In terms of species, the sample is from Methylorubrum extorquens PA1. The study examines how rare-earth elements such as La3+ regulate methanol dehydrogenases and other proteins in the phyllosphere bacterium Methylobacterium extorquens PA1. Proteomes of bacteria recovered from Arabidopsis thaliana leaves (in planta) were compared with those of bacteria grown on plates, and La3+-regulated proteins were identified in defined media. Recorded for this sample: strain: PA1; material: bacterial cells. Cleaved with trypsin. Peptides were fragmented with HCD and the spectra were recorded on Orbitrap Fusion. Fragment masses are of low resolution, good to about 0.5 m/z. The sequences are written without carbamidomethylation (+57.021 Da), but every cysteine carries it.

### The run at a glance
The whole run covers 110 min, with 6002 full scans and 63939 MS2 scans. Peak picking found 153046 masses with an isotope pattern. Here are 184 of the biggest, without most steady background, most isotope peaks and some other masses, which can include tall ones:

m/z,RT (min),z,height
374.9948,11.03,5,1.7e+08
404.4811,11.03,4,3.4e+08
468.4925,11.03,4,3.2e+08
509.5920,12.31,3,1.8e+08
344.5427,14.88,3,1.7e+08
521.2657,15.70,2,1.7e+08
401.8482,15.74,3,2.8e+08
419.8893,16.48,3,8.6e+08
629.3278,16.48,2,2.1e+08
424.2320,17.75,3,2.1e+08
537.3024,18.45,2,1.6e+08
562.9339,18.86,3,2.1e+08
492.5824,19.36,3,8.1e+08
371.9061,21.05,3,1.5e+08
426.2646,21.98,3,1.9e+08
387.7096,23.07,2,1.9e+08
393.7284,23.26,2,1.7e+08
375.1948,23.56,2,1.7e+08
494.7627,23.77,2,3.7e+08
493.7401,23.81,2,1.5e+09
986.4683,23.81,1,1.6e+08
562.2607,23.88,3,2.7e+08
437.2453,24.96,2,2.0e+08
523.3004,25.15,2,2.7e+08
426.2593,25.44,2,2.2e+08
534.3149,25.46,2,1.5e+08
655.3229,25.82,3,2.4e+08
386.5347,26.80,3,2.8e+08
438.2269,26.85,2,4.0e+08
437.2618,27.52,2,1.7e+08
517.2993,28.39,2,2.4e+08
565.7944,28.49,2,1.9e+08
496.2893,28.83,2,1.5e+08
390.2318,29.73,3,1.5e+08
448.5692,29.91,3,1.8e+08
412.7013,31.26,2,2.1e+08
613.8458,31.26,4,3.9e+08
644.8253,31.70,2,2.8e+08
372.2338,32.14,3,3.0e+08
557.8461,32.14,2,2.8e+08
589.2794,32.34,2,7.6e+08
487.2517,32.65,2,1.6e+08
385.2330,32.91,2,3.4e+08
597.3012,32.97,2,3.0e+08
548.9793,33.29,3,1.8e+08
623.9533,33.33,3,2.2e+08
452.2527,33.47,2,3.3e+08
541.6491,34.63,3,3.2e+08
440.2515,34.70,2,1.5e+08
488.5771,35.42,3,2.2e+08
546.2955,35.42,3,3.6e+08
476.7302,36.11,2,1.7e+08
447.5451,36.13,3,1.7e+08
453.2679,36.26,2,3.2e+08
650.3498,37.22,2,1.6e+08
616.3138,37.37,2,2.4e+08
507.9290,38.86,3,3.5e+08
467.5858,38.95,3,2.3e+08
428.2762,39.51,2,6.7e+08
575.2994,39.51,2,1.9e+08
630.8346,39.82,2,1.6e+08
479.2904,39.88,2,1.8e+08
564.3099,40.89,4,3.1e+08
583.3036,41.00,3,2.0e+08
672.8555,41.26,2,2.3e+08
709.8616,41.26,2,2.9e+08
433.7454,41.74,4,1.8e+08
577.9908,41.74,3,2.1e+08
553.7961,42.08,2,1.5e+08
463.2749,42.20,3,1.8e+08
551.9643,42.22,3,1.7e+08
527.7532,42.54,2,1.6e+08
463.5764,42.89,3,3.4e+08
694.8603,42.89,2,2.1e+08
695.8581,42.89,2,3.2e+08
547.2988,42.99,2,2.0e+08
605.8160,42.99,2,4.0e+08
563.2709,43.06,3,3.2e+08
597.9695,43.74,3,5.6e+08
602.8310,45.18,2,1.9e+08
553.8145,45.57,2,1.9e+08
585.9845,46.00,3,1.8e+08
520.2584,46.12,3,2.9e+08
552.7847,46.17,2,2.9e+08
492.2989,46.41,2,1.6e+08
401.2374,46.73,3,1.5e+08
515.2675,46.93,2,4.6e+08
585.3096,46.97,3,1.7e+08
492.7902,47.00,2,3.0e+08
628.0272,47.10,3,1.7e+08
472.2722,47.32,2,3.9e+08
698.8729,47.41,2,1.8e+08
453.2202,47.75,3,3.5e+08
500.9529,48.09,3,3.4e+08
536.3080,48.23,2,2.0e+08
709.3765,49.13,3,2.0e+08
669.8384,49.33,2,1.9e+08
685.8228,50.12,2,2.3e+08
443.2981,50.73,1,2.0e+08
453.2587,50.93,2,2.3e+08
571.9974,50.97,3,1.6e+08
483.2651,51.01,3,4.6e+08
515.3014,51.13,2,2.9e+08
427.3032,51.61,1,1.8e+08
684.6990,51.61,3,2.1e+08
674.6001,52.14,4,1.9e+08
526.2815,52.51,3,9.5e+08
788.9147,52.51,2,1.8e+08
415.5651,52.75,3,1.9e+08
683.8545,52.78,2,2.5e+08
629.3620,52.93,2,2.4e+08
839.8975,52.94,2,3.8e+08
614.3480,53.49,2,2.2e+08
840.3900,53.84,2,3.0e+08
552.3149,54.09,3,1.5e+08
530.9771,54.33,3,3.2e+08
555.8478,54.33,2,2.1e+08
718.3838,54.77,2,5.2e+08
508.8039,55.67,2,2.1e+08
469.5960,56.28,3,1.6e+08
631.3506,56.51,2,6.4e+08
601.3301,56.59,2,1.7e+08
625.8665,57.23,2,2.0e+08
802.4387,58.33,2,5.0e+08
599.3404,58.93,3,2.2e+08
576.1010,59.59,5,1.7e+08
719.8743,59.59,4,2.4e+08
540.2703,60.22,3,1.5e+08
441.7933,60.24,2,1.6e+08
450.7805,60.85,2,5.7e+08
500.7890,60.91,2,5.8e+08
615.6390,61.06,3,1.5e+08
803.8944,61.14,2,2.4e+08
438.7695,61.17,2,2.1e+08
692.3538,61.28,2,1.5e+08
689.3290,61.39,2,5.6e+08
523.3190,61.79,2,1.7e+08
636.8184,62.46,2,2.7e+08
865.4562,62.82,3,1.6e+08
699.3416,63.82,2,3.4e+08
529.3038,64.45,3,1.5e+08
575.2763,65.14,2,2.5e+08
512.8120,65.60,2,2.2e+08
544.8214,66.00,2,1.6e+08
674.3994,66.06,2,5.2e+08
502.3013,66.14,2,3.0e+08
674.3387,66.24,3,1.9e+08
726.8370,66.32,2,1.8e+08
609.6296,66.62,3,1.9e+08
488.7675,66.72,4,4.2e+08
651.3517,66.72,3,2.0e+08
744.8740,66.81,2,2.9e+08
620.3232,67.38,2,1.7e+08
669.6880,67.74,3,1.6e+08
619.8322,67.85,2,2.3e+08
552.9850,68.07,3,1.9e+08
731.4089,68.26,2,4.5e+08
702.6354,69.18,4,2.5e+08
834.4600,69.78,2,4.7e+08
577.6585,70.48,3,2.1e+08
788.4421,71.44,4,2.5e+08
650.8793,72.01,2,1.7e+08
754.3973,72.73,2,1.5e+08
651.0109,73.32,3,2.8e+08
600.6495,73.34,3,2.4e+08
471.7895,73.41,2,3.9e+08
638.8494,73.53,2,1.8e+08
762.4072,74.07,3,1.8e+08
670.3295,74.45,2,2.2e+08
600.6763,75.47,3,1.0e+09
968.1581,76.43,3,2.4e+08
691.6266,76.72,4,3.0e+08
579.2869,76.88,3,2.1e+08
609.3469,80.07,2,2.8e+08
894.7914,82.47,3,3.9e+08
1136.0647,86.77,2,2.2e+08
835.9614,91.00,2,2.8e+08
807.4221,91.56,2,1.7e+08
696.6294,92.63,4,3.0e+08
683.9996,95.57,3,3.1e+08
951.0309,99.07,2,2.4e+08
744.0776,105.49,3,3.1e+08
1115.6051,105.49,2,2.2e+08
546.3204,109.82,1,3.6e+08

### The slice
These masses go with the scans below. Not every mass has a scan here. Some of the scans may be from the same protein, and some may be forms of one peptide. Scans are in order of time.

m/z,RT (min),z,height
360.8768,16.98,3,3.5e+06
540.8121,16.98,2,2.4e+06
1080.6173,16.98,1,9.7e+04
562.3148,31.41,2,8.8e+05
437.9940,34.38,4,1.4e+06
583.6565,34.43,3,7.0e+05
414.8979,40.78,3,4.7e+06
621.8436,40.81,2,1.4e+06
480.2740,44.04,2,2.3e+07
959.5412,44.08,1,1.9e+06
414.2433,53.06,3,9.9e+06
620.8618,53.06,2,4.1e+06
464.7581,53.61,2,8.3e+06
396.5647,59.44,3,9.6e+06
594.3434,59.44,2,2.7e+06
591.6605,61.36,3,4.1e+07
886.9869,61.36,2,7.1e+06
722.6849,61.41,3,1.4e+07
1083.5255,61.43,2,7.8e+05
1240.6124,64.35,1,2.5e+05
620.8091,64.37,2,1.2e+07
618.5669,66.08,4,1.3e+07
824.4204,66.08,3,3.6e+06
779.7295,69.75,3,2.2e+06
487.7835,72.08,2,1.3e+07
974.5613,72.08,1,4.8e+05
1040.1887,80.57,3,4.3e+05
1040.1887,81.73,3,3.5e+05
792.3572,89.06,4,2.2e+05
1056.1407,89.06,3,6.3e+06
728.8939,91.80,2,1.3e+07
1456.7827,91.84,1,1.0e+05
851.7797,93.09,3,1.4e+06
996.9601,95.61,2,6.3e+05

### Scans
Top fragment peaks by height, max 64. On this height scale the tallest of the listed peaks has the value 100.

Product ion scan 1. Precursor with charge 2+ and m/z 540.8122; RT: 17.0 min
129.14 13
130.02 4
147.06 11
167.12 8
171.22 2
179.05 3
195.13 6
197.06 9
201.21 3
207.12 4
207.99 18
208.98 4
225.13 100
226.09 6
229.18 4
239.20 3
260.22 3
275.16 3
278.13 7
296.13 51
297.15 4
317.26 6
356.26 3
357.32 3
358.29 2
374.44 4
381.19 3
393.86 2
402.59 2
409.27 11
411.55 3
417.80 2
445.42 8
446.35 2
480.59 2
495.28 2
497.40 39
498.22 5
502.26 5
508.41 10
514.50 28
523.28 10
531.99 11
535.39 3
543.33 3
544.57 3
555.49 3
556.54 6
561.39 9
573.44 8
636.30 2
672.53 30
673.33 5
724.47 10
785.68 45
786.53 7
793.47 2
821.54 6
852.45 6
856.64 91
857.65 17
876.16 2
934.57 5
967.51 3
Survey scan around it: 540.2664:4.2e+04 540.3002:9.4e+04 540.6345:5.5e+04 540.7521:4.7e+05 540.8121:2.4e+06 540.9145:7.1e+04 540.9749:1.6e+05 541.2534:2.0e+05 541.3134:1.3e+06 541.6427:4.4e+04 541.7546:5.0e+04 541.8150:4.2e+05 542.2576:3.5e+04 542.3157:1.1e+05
Assignments: 129.14 y1-H2O, 147.06 y1, 197.06 a2, 207.12 b2-H2O, 225.13 b2, 260.22 y2, 278.13 b3-H2O, 296.13 b3, 317.26 y3, 409.27 b4, 445.42 y4, 446.35 y4 13C, 497.40 y9^2, 508.41 b5, 531.99 prec-H2O^2, 573.44 y5, 636.30 b6, 672.53 y6, 785.68 y7, 786.53 y7 13C, 821.54 b8, 856.64 y8, 857.65 y8 13C, 934.57 b9
Assignment: SHAIVQQGLK
Assignment confidence: confident
Next best: none found

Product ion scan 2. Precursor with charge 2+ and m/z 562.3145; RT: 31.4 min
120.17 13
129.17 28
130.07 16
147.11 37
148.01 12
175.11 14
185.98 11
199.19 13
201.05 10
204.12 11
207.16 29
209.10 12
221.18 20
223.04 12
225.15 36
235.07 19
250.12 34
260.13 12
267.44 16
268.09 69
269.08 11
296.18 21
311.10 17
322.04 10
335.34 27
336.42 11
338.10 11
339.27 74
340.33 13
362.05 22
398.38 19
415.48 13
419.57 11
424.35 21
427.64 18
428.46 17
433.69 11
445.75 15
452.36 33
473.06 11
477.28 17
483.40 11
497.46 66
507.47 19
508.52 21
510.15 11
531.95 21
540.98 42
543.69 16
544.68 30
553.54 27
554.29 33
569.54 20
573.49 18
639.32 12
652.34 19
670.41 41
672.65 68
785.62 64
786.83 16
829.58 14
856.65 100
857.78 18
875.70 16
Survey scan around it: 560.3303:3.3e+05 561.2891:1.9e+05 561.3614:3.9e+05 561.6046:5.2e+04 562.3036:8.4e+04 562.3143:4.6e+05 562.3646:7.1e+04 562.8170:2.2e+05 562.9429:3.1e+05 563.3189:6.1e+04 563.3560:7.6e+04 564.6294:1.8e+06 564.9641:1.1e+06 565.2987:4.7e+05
Against scan 1, the neutral mass is about 43.00 Da heavier. Shared peaks include that scan's y1, y5, y6, y7, y8 and y9^2. Shifted by that mass: that scan's b2 to 268.09, b3 to 339.27, b4 to 452.36.
Assignments: 129.17 y1-H2O, 147.11 y1, 250.12 b2-H2O, 268.09 b2, 339.27 b3, 424.35 a4, 452.36 b4, 497.46 y9^2, 553.54 prec-H2O^2, 573.49 y5, 672.65 y6, 785.62 y7, 856.65 y8, 857.78 y8 13C
Assignment: (carb)-SHAIVQQGLK
Assignment confidence: fairly confident
Next best: none found

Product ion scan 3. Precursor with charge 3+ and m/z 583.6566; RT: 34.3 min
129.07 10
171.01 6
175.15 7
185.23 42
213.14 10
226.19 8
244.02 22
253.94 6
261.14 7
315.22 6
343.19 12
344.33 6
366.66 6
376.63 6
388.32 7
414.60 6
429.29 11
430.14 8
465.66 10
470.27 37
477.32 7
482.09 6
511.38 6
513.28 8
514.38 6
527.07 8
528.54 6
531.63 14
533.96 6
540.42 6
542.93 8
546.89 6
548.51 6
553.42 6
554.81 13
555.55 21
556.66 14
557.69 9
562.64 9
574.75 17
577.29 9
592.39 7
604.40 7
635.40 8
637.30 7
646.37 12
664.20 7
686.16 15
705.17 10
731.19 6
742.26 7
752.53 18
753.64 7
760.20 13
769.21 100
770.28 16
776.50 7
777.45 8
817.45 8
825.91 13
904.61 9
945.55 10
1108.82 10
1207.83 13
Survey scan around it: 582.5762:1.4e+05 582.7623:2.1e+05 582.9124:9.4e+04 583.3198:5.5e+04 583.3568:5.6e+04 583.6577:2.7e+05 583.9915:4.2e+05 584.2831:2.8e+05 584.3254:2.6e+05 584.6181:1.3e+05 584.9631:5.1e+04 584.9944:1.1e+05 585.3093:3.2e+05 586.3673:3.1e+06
Assignments: 185.23 a2, 213.14 b2, 388.32 y6^2, 513.28 y13^3 or y4-H2O, 531.63 y4, 554.81 y9^2, 604.40 y10^2, 646.37 y5, 752.53 b13^2, 760.20 y13-H2O^2, 769.21 y13^2, 825.91 y14^2, 945.55 y8, 1108.82 y9, 1207.83 y10
Assignment: VISNKVYGLEDERVK
Assignment confidence: confident
Next best: none found

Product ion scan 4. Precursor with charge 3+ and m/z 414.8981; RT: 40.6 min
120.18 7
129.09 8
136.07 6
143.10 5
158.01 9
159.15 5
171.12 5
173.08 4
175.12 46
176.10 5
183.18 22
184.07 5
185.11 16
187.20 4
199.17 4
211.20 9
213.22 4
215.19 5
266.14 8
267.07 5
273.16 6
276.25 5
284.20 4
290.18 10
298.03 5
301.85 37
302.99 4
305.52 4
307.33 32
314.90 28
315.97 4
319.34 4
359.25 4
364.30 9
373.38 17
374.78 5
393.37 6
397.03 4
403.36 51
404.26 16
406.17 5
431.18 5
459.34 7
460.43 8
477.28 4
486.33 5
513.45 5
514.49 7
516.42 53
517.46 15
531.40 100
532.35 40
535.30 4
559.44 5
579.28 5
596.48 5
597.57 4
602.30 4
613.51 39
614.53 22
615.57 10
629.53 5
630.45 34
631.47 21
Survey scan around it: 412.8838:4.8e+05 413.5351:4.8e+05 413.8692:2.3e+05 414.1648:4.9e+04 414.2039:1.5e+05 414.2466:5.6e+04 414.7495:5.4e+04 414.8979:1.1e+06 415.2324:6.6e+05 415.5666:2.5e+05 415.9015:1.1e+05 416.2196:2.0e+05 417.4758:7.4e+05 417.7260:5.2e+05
Assignments: 175.12 y1, 290.18 y2, 307.33 y5^2, 364.30 b7^2, 403.36 y3, 404.26 y3 13C, 516.42 y4, 517.46 y4 13C, 531.40 b5, 532.35 b5 13C, 613.51 y5, 630.45 b6
Assignment: ASRTDVPLLDR
Assignment confidence: confident
Next best: none found

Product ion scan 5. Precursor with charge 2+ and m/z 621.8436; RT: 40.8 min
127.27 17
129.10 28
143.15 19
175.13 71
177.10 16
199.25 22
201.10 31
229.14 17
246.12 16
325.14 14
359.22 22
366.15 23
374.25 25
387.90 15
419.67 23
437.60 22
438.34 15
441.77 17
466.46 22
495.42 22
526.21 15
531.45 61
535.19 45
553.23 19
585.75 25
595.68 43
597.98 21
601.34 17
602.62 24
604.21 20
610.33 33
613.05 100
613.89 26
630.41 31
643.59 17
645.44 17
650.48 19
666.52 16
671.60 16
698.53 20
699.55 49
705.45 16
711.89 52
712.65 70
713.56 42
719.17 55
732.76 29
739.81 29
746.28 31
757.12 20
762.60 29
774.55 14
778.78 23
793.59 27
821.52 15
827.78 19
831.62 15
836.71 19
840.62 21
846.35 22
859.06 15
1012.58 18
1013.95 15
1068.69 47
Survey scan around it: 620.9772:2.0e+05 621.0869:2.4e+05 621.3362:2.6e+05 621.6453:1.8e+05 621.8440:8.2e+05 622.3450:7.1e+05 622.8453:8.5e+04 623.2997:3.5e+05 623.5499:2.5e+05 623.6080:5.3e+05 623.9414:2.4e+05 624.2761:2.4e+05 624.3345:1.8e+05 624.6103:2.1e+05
The same neutral mass as scan 4, at another charge and at about the same time. Recurring here: scan 4's b5, b6 and y1.
Assignments: 175.13 y1, 531.45 b5, 535.19 b10^2, 613.05 prec-H2O^2, 630.41 b6, 712.65 y6, 713.56 y6 13C, 827.78 y7, 840.62 b8, 1068.69 b10
Assignment: ASRTDVPLLDR
Assignment confidence: confident
Next best: none found

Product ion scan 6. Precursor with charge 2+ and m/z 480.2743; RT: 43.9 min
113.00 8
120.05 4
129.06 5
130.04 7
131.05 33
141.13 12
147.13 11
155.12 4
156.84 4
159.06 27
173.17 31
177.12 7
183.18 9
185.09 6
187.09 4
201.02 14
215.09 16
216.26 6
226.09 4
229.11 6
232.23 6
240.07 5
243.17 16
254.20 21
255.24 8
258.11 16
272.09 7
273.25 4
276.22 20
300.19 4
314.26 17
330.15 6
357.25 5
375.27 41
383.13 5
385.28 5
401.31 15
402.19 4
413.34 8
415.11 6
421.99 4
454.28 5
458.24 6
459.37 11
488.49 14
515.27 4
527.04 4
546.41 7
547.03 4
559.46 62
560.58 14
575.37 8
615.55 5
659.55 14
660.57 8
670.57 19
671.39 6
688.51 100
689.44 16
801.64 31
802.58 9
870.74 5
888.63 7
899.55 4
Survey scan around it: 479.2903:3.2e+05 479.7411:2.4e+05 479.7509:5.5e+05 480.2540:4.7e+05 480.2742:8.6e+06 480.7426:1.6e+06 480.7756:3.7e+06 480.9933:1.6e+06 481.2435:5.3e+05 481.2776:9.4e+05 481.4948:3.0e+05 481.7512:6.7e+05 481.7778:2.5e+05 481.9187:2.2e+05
Assignments: 131.05 a2, 141.13 b2-H2O, 147.13 y1, 159.06 b2, 254.20 b3-H2O, 258.11 y2-H2O, 276.22 y2, 357.25 y3-H2O, 375.27 y3, 401.31 b4, 402.19 b4 13C, 454.28 b5-H2O, 488.49 y4, 559.46 y5, 560.58 y5 13C, 670.57 y6-H2O, 688.51 y6, 689.44 y6 13C, 801.64 y7, 802.58 y7 13C, 870.74 y8-H2O, 888.63 y8
Assignment: ASIEAIVEK
Assignment confidence: confident
Next best: none found

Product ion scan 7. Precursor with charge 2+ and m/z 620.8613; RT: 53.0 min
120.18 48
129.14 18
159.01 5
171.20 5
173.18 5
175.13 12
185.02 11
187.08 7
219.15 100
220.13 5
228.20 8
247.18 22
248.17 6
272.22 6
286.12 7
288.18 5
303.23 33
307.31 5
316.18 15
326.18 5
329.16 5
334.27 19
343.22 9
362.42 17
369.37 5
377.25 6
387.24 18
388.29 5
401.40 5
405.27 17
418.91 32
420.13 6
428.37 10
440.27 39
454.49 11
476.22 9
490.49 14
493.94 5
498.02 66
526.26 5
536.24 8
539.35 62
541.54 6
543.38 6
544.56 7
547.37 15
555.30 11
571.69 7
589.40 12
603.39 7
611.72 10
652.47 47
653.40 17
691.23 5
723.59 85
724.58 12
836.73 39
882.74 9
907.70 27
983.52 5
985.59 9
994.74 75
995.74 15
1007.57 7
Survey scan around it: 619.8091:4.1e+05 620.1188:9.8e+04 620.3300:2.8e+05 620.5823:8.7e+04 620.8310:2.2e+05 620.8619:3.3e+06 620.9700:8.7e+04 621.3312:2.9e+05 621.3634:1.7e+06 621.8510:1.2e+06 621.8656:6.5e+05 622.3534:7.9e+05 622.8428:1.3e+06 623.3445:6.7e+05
Assignments: 175.13 y1, 219.15 a2, 247.18 b2, 286.12 y2-NH3, 303.23 y2, 316.18 b3-H2O, 334.27 b3, 362.42 y6^2, 377.25 a4, 387.24 b4-H2O, 405.27 b4, 418.91 y7^2, 440.27 y3, 454.49 y8^2, 498.02 y9^2, 539.35 y4, 547.37 y10^2, 589.40 b6, 652.47 y5, 653.40 y5 13C, 723.59 y6, 724.58 y6 13C, 836.73 y7, 907.70 y8, 994.74 y9, 995.74 y9 13C
Assignment: FVSALALVHQR
Assignment confidence: confident
Next best: none found

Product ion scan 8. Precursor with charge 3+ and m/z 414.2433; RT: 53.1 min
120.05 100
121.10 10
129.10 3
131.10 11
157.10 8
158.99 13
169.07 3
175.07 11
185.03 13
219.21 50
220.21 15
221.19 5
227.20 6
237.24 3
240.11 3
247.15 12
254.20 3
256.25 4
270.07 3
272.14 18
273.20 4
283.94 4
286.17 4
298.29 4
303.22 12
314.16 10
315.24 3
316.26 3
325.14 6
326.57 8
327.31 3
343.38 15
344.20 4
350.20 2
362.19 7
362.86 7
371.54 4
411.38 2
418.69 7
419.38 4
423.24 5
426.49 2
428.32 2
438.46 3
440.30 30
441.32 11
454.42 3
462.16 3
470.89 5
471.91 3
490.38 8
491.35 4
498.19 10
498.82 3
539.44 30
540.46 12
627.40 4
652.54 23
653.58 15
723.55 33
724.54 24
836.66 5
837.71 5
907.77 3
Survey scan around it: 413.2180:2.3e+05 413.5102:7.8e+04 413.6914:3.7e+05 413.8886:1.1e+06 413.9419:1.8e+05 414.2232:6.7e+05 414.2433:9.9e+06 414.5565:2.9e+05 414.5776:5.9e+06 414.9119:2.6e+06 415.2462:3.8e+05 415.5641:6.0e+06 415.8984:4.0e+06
The same neutral mass as scan 7, in a different charge state and at about the same time. The peaks in common include that scan's y3, y4, y5, y6, y7, y8, y8^2 and y9^2.
Assignments: 120.05 F immonium, 175.07 y1, 219.21 a2, 247.15 b2, 303.22 y2, 316.26 b3-H2O, 423.24 y3-NH3, 440.30 y3, 441.32 y3 13C, 454.42 y8^2, 498.19 y9^2, 539.44 y4, 540.46 y4 13C, 652.54 y5, 723.55 y6, 836.66 y7, 907.77 y8
Assignment: FVSALALVHQR
Assignment confidence: confident
Next best: none found

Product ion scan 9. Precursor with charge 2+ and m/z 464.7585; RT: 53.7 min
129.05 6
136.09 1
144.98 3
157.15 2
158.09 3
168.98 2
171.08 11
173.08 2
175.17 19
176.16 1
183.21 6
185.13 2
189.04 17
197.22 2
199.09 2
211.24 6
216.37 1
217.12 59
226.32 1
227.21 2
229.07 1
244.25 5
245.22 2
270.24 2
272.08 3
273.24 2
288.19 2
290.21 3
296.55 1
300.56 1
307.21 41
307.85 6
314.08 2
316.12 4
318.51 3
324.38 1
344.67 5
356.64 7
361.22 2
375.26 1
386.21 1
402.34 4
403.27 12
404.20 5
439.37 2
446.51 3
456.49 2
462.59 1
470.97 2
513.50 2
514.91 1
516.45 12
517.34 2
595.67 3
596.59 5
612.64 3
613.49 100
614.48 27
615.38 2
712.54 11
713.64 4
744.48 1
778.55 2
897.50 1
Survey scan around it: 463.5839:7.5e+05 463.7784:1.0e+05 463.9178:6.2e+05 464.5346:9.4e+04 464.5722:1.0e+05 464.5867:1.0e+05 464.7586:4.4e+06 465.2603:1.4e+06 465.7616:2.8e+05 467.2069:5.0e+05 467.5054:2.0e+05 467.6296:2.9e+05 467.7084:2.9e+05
Relative to scan 4, the neutral mass is about 314.17 Da lighter. The peaks in common include that scan's y1, y2, y3, y4, y5 and y5^2. Moved by the same mass: scan 4's b5 to 217.12 (b2 here), b6 to 316.12 (b3 here).
Assignments: 158.09 y1-NH3, 175.17 y1, 189.04 a2, 199.09 b2-H2O, 217.12 b2, 290.21 y2, 307.21 y5^2, 316.12 b3, 403.27 y3, 516.45 y4, 517.34 y4 13C, 613.49 y5, 614.48 y5 13C, 712.54 y6, 713.64 y6 13C
Assignment: TDVPLLDR
Assignment confidence: confident
Next best: none found

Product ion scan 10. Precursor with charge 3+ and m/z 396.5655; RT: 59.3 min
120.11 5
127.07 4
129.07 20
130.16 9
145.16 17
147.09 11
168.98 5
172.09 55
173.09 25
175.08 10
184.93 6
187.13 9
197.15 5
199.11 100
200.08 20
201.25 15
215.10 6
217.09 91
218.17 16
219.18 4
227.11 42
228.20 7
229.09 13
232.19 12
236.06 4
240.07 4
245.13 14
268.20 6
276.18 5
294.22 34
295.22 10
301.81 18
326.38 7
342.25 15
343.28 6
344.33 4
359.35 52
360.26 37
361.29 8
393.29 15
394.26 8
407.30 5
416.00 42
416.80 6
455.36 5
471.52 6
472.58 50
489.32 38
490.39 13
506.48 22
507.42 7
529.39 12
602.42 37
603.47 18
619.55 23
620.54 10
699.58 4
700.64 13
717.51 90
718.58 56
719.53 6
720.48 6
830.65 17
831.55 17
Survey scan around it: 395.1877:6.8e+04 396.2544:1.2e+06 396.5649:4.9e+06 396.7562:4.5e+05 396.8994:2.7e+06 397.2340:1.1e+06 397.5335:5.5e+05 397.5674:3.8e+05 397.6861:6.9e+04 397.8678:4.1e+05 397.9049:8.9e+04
Assignments: 175.08 y1, 217.09 a2, 232.19 y2, 245.13 b2, 301.81 y5^2, 342.25 y3-H2O, 359.35 y6^2, 360.26 y3, 361.29 y3 13C, 416.00 y7^2, 472.58 y8^2, 489.32 y4, 490.39 y4 13C, 602.42 y5, 603.47 y5 13C, 699.58 b6, 717.51 y6, 830.65 y7
Assignment: MLLIDLEKGR
Assignment confidence: confident
Next best: none found

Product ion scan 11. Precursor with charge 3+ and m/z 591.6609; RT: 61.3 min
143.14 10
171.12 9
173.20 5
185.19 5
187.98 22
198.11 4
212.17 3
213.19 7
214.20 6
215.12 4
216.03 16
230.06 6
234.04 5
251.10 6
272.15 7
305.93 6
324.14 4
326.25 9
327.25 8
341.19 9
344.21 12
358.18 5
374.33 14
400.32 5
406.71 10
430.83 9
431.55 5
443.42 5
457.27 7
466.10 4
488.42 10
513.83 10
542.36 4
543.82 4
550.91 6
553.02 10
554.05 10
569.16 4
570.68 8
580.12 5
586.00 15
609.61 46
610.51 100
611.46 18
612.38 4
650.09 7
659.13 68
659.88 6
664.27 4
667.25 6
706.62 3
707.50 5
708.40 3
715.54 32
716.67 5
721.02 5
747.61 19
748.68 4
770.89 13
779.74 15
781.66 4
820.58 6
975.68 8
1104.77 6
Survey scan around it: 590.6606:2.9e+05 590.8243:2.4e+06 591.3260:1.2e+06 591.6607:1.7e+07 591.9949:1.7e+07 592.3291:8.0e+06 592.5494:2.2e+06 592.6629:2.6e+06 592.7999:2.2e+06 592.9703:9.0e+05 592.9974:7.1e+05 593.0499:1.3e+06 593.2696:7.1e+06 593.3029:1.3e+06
Assignments: 198.11 b2-H2O, 216.03 b2, 272.15 y2, 305.93 y5^2, 326.25 b3-H2O or y8^3, 344.21 b3, 374.33 y6^2, 400.32 y3, 406.71 y10^3, 430.83 y7^2, 488.42 y8^2, 513.83 b9^2, 553.02 y9^2, 586.00 prec-H2O^3, 609.61 y10^2, 610.51 y5, 611.46 y5 13C, 659.13 y11^2, 715.54 y12^2, 747.61 y6, 748.68 y6 13C, 779.74 y13^2, 975.68 y8, 1104.77 y9
Assignment: NTQIVLEDLHPIQPR
Assignment confidence: confident
Next best: none found

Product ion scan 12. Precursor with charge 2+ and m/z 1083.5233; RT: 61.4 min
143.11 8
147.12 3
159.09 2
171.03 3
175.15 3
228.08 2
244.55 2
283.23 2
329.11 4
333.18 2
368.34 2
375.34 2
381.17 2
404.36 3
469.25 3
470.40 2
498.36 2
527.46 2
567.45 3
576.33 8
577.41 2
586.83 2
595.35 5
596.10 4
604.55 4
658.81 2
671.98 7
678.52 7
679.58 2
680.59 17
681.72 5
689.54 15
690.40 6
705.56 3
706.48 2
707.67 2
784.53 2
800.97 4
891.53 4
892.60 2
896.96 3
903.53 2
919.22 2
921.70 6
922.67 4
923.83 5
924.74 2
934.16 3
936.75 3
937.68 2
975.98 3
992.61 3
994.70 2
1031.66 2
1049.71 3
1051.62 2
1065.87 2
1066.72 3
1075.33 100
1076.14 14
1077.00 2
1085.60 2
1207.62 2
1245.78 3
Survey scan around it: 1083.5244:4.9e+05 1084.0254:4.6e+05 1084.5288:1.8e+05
Assignments: 175.15 y1, 375.34 b3, 527.46 b5-H2O, 678.52 y5, 679.58 y5 13C, 705.56 b6, 706.48 b6 13C, 784.53 b7-H2O, 903.53 y7-H2O, 921.70 y7, 922.67 y7 13C, 1245.78 b12
Assignment: QVFIGCPASVADQDAFERR
Assignment confidence: fairly confident
Next best: none found

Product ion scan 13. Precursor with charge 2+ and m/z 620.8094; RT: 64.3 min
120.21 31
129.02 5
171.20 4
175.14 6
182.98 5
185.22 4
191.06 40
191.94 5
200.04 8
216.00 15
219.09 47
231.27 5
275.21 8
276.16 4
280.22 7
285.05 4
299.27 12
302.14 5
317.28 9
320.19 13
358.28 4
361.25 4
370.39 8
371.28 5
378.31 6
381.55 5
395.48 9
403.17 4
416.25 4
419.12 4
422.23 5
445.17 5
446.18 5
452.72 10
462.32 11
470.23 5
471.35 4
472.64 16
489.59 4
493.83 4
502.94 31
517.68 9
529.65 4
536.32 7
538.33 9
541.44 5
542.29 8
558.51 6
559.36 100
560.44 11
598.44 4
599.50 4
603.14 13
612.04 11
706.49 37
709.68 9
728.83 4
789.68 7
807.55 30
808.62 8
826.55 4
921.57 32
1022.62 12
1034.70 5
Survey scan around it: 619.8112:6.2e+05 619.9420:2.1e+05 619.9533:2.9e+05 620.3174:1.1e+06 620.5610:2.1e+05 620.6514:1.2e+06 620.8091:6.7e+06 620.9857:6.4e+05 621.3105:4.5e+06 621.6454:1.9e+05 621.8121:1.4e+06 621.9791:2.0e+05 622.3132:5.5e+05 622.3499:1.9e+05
Assignments: 175.14 y1, 191.06 a2, 219.09 b2, 302.14 b3-H2O, 320.19 b3, 361.25 y2, 395.48 y6-H2O^2, 416.25 b4-H2O, 462.32 y3, 502.94 y8-H2O^2, 538.33 y9-H2O^2, 541.44 y4-H2O, 542.29 y4-NH3, 559.36 y4, 560.44 y4 13C, 612.04 prec-H2O^2, 706.49 y5, 807.55 y6, 808.62 y6 13C, 921.57 y7, 1022.62 y8
Assignment: FATNTFPTWR
Assignment confidence: confident
Next best: none found

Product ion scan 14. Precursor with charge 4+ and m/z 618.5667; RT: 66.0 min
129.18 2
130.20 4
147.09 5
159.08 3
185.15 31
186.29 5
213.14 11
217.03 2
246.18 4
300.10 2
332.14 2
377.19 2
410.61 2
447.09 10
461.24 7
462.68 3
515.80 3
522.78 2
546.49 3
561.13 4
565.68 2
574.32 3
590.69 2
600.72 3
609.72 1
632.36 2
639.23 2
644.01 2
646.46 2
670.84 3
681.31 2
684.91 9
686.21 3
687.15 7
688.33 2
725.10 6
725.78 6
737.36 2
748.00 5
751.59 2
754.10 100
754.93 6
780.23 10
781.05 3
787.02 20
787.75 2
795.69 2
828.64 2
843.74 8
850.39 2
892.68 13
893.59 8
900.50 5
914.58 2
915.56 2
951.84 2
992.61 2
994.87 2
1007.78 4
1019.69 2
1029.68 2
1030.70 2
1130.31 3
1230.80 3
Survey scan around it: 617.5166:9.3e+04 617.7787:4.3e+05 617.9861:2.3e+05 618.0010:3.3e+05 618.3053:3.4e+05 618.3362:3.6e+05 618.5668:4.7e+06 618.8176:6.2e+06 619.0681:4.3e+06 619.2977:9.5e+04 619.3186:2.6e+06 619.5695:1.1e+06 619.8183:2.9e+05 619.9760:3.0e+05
Assignments: 147.09 y1, 159.08 W immonium, 185.15 a2, 213.14 b2, 246.18 y2, 447.09 y7^2, 754.10 y20^3, 787.02 y21^3, 892.68 y7, 893.59 y7 13C, 914.58 b8, 1130.31 y20^2
Assignment: IVSDEEIKGELASAHPYAEWVK
Assignment confidence: confident
Next best: none found

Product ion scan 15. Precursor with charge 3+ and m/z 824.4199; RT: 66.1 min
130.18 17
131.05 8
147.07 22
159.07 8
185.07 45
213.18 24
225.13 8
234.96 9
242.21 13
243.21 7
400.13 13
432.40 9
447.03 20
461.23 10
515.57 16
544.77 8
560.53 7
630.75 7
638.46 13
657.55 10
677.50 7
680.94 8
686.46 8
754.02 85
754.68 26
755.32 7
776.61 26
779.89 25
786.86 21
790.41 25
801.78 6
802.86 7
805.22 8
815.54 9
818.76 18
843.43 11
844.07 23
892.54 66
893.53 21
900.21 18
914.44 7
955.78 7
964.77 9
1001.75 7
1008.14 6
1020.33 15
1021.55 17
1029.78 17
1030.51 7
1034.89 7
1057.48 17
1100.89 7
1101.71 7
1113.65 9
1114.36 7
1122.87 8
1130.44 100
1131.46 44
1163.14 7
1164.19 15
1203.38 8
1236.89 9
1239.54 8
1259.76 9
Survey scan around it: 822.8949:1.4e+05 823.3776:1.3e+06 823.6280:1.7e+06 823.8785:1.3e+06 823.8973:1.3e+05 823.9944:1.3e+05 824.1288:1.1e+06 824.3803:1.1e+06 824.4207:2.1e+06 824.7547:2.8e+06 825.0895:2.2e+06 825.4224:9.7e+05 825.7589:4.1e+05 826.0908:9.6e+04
The same neutral mass as scan 14, at another charge and at about the same time. The peaks in common include scan 14's b2, b8, y1, y7, y7^2, y20^2 and y20^3.
Assignments: 130.18 y1-NH3, 147.07 y1, 159.07 W immonium, 185.07 a2, 213.18 b2, 432.40 y3, 447.03 y7^2, 515.57 y8^2, 686.46 y12^2 or b13^2, 754.02 y20^3, 790.41 b15^2, 818.76 prec-H2O^3, 843.43 y15^2, 892.54 y7, 893.53 y7 13C, 900.21 y16^2, 914.44 b8, 964.77 y17^2, 1020.33 y18-H2O^2 or b19^2, 1113.65 b20^2, 1130.44 y20^2, 1163.14 b21^2
Assignment: IVSDEEIKGELASAHPYAEWVK
Assignment confidence: confident
Next best: none found

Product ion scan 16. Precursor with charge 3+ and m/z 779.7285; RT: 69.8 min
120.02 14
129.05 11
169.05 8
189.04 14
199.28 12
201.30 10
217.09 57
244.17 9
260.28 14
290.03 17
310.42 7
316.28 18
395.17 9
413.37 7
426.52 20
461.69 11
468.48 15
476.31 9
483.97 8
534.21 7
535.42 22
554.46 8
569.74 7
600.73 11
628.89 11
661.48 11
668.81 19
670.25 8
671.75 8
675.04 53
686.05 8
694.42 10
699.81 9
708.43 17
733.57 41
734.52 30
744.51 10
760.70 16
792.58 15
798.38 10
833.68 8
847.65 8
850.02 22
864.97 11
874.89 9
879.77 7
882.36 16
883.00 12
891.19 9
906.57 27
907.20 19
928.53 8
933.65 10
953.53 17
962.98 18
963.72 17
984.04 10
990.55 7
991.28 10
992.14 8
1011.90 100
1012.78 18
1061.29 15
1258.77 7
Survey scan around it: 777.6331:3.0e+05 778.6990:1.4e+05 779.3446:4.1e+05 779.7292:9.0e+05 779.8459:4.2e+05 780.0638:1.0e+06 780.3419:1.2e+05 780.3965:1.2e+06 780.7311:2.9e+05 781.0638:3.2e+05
Compared with scan 9, the neutral mass is about 1408.66 Da heavier. Recurring here: that scan's b2 and b3. Shifted by that mass, divided by the ion's charge: scan 9's y5^2 to 1011.90 (y17^2 here).
Assignments: 120.02 F immonium, 189.04 a2, 217.09 b2, 260.28 y2, 316.28 b3, 413.37 b4, 675.04 y17^3, 733.57 y6, 792.58 y13^2, 850.02 y14^2, 906.57 y15^2, 953.53 y8, 962.98 y16^2, 1011.90 y17^2, 1061.29 y18^2
Assignment: TDVPLLDRQQAFGYTQEDLK
Assignment confidence: fairly confident
Next best: none found

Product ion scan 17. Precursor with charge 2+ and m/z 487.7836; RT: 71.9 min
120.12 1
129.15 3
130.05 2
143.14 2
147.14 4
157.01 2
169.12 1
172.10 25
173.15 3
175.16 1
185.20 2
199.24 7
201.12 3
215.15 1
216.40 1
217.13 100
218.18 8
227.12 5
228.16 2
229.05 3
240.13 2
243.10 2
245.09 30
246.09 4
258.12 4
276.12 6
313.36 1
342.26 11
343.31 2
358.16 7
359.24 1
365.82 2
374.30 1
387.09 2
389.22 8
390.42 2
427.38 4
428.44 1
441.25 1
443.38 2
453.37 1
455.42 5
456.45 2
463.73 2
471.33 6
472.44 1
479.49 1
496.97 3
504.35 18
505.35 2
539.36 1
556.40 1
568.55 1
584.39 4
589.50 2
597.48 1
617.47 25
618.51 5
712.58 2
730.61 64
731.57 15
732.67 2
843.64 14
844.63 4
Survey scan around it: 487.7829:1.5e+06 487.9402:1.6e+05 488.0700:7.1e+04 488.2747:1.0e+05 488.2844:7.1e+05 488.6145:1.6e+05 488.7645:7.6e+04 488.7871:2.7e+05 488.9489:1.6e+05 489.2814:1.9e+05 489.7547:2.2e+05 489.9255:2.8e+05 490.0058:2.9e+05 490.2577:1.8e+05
Relative to scan 10, this peptide measures about 213.12 Da lighter. Recurring here: scan 10's b2. Shifted by that mass: scan 10's y3 to 147.14 (y1 here), y4 to 276.12 (y2 here), y5 to 389.22 (y3 here), y6 to 504.35 (y4 here), y7 to 617.47 (y5 here).
Assignments: 129.15 y1-H2O, 147.14 y1, 217.13 a2, 227.12 b2-H2O, 245.09 b2, 258.12 y2-H2O, 276.12 y2, 358.16 b3, 359.24 b3 13C, 389.22 y3, 390.42 y3 13C, 471.33 b4, 472.44 b4 13C, 504.35 y4, 505.35 y4 13C, 617.47 y5, 618.51 y5 13C, 730.61 y6, 731.57 y6 13C, 843.64 y7, 844.63 y7 13C
Assignment: MLLIDLEK
Assignment confidence: confident
Next best: none found

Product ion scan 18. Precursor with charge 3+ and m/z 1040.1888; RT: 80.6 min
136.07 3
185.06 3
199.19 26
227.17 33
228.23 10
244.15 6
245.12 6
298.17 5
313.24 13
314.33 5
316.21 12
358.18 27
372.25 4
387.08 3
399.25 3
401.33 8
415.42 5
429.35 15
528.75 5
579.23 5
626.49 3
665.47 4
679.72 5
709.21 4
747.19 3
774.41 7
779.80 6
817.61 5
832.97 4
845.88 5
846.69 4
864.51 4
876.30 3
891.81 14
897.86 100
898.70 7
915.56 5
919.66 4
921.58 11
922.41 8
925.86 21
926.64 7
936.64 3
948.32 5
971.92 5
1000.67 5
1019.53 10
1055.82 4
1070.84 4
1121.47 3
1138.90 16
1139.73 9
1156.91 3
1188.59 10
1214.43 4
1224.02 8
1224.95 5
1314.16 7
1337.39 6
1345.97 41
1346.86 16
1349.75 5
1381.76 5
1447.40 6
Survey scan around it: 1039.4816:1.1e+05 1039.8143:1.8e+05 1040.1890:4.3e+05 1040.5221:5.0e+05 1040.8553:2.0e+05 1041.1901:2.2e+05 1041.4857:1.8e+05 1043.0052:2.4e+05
Assignments: 199.19 a2, 227.17 b2, 358.18 b3, 372.25 y3, 401.33 a4, 429.35 b4, 817.61 y16^2, 845.88 y17^2, 891.81 y27-H2O^3 or y27-NH3^3, 897.86 y27^3, 1138.90 y23^2, 1345.97 y27^2
Assignment: LLMAPM(ox)AVTGQEAVGSMGSDTPLSALSDKPK
Assignment confidence: fairly confident
Next best: none found

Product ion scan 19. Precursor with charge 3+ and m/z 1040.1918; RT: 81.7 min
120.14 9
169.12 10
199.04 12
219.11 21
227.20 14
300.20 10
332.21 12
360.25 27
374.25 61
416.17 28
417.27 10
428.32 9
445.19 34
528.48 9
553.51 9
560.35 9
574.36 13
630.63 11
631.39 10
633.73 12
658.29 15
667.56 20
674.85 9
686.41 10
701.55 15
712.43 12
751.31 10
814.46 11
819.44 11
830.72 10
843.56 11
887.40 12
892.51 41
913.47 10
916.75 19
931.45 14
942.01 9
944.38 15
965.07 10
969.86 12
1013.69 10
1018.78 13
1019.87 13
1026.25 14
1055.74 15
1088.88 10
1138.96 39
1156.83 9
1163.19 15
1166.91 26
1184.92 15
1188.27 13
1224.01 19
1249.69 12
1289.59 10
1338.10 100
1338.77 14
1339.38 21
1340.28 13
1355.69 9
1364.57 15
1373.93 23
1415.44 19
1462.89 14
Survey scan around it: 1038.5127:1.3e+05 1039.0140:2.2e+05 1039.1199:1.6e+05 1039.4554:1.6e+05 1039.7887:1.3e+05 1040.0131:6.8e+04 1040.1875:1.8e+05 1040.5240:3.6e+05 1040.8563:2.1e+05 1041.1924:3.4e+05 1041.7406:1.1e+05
Assignments: 199.04 a2, 227.20 b2, 374.25 b3, 445.19 b4, 528.48 y10^2, 574.36 y5, 843.56 b8 or b17-H2O^2, 892.51 y27^3, 931.45 y19^2, 944.38 b9, 965.07 y29^3, 1055.74 y10, 1138.96 y23^2, 1156.83 y11, 1188.27 y24^2, 1224.01 y25^2, 1289.59 y26^2, 1338.10 y27^2
Assignment: LLM(ox)APMAVTGQEAVGSMGSDTPLSALSDKPK
Assignment confidence: fairly confident
Next best: none found

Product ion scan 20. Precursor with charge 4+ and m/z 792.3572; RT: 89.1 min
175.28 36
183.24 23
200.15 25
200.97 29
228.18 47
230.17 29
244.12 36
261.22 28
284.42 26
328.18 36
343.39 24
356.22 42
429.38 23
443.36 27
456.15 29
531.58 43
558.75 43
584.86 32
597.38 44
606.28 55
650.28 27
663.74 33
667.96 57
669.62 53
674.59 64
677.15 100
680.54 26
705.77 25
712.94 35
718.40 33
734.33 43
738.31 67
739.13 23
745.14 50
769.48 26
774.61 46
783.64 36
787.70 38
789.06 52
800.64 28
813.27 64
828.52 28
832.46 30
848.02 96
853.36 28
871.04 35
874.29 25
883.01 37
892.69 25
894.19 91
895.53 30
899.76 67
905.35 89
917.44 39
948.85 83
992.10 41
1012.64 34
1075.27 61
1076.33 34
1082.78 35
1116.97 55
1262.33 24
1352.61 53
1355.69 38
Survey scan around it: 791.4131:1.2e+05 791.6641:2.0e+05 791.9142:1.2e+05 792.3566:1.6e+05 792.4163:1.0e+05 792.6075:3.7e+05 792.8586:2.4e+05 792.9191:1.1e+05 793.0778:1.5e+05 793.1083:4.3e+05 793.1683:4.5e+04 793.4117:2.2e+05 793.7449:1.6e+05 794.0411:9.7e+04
Assignments: 175.28 y1, 200.15 a3, 228.18 b3, 356.22 b5, 429.38 b10^2, 443.36 a6, 680.54 b15^2 or y5, 787.70 b17^2, 800.64 b9, 848.02 y14^2, 895.53 y15-H2O^2, 899.76 y24^3, 1352.61 y11
Assignment: GAVGADPTMGDGCGILTQIPHGFFSEECSR
Assignment confidence: fairly confident
Next best: none found

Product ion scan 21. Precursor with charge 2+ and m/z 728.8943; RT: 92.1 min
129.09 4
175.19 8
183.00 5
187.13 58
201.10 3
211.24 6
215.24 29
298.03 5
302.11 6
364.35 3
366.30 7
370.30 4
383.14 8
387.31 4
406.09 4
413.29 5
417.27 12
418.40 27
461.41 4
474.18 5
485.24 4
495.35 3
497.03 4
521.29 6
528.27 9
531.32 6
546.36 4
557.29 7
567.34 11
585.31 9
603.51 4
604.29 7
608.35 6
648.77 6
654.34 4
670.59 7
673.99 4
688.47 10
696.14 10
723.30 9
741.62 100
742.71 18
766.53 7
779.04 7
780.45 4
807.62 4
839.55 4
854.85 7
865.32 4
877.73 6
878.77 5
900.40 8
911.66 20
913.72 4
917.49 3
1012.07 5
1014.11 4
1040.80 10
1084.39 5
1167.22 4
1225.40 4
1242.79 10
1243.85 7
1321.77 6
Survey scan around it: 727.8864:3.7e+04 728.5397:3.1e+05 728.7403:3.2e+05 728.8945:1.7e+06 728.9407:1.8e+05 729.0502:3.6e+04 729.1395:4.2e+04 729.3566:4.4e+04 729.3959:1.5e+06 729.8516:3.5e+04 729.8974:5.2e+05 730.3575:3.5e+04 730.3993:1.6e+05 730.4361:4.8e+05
Assignments: 175.19 y1, 187.13 a2, 215.24 b2, 302.11 b3, 417.27 b4, 418.40 y3, 528.27 b5-H2O, 531.32 y4, 546.36 b5, 585.31 b6-H2O, 603.51 b6, 688.47 a7, 741.62 y6, 742.71 y6 13C, 854.85 y7, 911.66 y8, 1040.80 y9, 1242.79 y11, 1243.85 y11 13C
Assignment: TLSDEGLPLLGWR
Assignment confidence: confident
Next best: none found

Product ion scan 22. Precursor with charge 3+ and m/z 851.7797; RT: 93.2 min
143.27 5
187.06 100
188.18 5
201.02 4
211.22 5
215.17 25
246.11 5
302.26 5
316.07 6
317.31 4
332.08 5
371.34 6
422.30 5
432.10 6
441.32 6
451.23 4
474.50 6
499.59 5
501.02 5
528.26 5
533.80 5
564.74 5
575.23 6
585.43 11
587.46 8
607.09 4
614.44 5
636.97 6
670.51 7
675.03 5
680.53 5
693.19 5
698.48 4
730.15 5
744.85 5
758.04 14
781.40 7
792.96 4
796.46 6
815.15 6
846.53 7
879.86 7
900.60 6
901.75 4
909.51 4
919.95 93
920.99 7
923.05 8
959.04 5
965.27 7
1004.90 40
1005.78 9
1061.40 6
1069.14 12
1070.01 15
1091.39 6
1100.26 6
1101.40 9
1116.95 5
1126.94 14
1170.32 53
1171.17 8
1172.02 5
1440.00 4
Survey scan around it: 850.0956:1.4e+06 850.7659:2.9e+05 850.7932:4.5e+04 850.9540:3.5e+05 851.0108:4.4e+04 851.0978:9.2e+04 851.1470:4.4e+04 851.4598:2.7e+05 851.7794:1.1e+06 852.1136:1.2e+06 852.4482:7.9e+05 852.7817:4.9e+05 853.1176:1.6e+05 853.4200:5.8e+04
Assignments: 187.06 a2, 215.17 b2, 302.26 b3, 432.10 y4, 451.23 y9^2, 528.26 b5-H2O, 585.43 b6-H2O, 758.04 y14^2, 919.95 y17^2, 1004.90 y19^2, 1069.14 y20^2, 1126.94 y21^2, 1170.32 y22^2
Assignment: TLSDEGLPLLGWRDVPVDSADLGK
Assignment confidence: fairly confident
Next best: none found

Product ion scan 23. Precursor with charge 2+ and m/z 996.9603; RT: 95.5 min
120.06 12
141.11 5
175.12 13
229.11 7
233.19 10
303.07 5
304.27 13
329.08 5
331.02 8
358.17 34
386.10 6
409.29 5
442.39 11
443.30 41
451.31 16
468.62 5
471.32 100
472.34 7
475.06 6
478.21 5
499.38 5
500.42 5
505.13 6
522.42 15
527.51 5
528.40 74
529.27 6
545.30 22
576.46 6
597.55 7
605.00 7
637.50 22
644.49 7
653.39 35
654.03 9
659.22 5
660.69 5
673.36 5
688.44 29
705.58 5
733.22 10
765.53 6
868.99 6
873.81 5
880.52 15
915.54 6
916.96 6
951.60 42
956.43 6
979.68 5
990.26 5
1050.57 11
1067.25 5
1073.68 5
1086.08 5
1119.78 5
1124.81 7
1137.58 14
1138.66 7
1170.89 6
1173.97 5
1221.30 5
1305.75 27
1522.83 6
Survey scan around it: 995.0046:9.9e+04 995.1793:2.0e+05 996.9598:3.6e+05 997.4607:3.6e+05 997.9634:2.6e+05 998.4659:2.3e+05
Assignments: 120.06 F immonium, 175.12 y1, 304.27 y2, 358.17 b3, 443.30 a4, 451.31 y3, 471.32 b4, 472.34 b4 13C, 522.42 y4, 528.40 b5, 529.27 b5 13C, 605.00 y11^2, 637.50 y5, 653.39 y12^2, 688.44 b6, 765.53 y6, 880.52 y7, 915.54 a9, 951.60 y8, 1050.57 y9, 1137.58 y10, 1138.66 y10 13C, 1305.75 y12, 1522.83 y14
Assignment: (pyro)-QVFIGCPASVADQDAFER
Assignment confidence: confident
Next best: none found

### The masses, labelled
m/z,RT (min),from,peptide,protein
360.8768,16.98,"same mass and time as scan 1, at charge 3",SHAIVQQGLK,Glutamate synthase [NADPH] large chain (A0A1S1P404)
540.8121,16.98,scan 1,SHAIVQQGLK,Glutamate synthase [NADPH] large chain (A0A1S1P404)
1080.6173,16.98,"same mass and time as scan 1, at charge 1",SHAIVQQGLK,Glutamate synthase [NADPH] large chain (A0A1S1P404)
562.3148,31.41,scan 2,(carb)-SHAIVQQGLK,Glutamate synthase [NADPH] large chain (A0A1S1P404)
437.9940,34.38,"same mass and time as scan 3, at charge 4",VISNKVYGLEDERVK,Glutamate synthase [NADPH] large chain (A0A1S1P404)
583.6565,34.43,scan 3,VISNKVYGLEDERVK,Glutamate synthase [NADPH] large chain (A0A1S1P404)
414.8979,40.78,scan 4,ASRTDVPLLDR,Glutamate synthase [NADPH] large chain (A0A1S1P404)
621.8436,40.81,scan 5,ASRTDVPLLDR,Glutamate synthase [NADPH] large chain (A0A1S1P404)
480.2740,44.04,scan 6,ASIEAIVEK,Glutamate synthase [NADPH] large chain (A0A1S1P404)
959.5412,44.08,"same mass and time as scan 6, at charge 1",ASIEAIVEK,Glutamate synthase [NADPH] large chain (A0A1S1P404)
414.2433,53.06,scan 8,FVSALALVHQR,Glutamate synthase [NADPH] large chain (A0A1S1P404)
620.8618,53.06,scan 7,FVSALALVHQR,Glutamate synthase [NADPH] large chain (A0A1S1P404)
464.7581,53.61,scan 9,TDVPLLDR,Glutamate synthase [NADPH] large chain (A0A1S1P404)
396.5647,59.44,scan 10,MLLIDLEKGR,Glutamate synthase [NADPH] large chain (A0A1S1P404)
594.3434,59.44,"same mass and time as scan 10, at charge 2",MLLIDLEKGR,Glutamate synthase [NADPH] large chain (A0A1S1P404)
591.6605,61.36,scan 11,NTQIVLEDLHPIQPR,Glutamate synthase [NADPH] large chain (A0A1S1P404)
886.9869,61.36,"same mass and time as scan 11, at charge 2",NTQIVLEDLHPIQPR,Glutamate synthase [NADPH] large chain (A0A1S1P404)
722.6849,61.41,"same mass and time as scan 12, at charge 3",QVFIGCPASVADQDAFERR,Glutamate synthase [NADPH] large chain (A0A1S1P404)
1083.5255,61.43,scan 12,QVFIGCPASVADQDAFERR,Glutamate synthase [NADPH] large chain (A0A1S1P404)
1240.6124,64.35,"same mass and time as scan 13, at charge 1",FATNTFPTWR,Glutamate synthase [NADPH] large chain (A0A1S1P404)
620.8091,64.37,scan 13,FATNTFPTWR,Glutamate synthase [NADPH] large chain (A0A1S1P404)
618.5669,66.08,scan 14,IVSDEEIKGELASAHPYAEWVK,Glutamate synthase [NADPH] large chain (A0A1S1P404)
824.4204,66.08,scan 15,IVSDEEIKGELASAHPYAEWVK,Glutamate synthase [NADPH] large chain (A0A1S1P404)
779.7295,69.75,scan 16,TDVPLLDRQQAFGYTQEDLK,Glutamate synthase [NADPH] large chain (A0A1S1P404)
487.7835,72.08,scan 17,MLLIDLEK,Glutamate synthase [NADPH] large chain (A0A1S1P404)
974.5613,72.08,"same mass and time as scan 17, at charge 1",MLLIDLEK,Glutamate synthase [NADPH] large chain (A0A1S1P404)
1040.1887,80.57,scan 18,LLMAPM(ox)AVTGQEAVGSMGSDTPLSALSDKPK,Glutamate synthase [NADPH] large chain (A0A1S1P404)
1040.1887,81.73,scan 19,LLM(ox)APMAVTGQEAVGSMGSDTPLSALSDKPK,Glutamate synthase [NADPH] large chain (A0A1S1P404)
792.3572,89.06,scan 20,GAVGADPTMGDGCGILTQIPHGFFSEECSR,Glutamate synthase [NADPH] large chain (A0A1S1P404)
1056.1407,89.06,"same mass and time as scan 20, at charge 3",GAVGADPTMGDGCGILTQIPHGFFSEECSR,Glutamate synthase [NADPH] large chain (A0A1S1P404)
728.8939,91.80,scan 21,TLSDEGLPLLGWR,Glutamate synthase [NADPH] large chain (A0A1S1P404)
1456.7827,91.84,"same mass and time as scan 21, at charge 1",TLSDEGLPLLGWR,Glutamate synthase [NADPH] large chain (A0A1S1P404)
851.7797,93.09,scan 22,TLSDEGLPLLGWRDVPVDSADLGK,Glutamate synthase [NADPH] large chain (A0A1S1P404)
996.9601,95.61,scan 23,(pyro)-QVFIGCPASVADQDAFER,Glutamate synthase [NADPH] large chain (A0A1S1P404)

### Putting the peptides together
- Scans 1, 2, 3, 4, 5, 6, 7, 8, 9, 10, 11, 12, 13, 14, 15, 16, 17, 18, 19, 20, 21, 22 and 23: 18 peptides of Glutamate synthase [NADPH] large chain (BK022_15095, A0A1S1P404, Methylorubrum extorquens). These scans cover residues 64-73, 82-111, 137-169, 180-198, 205-219, 254-274 and 444-544 of its 1572 residues.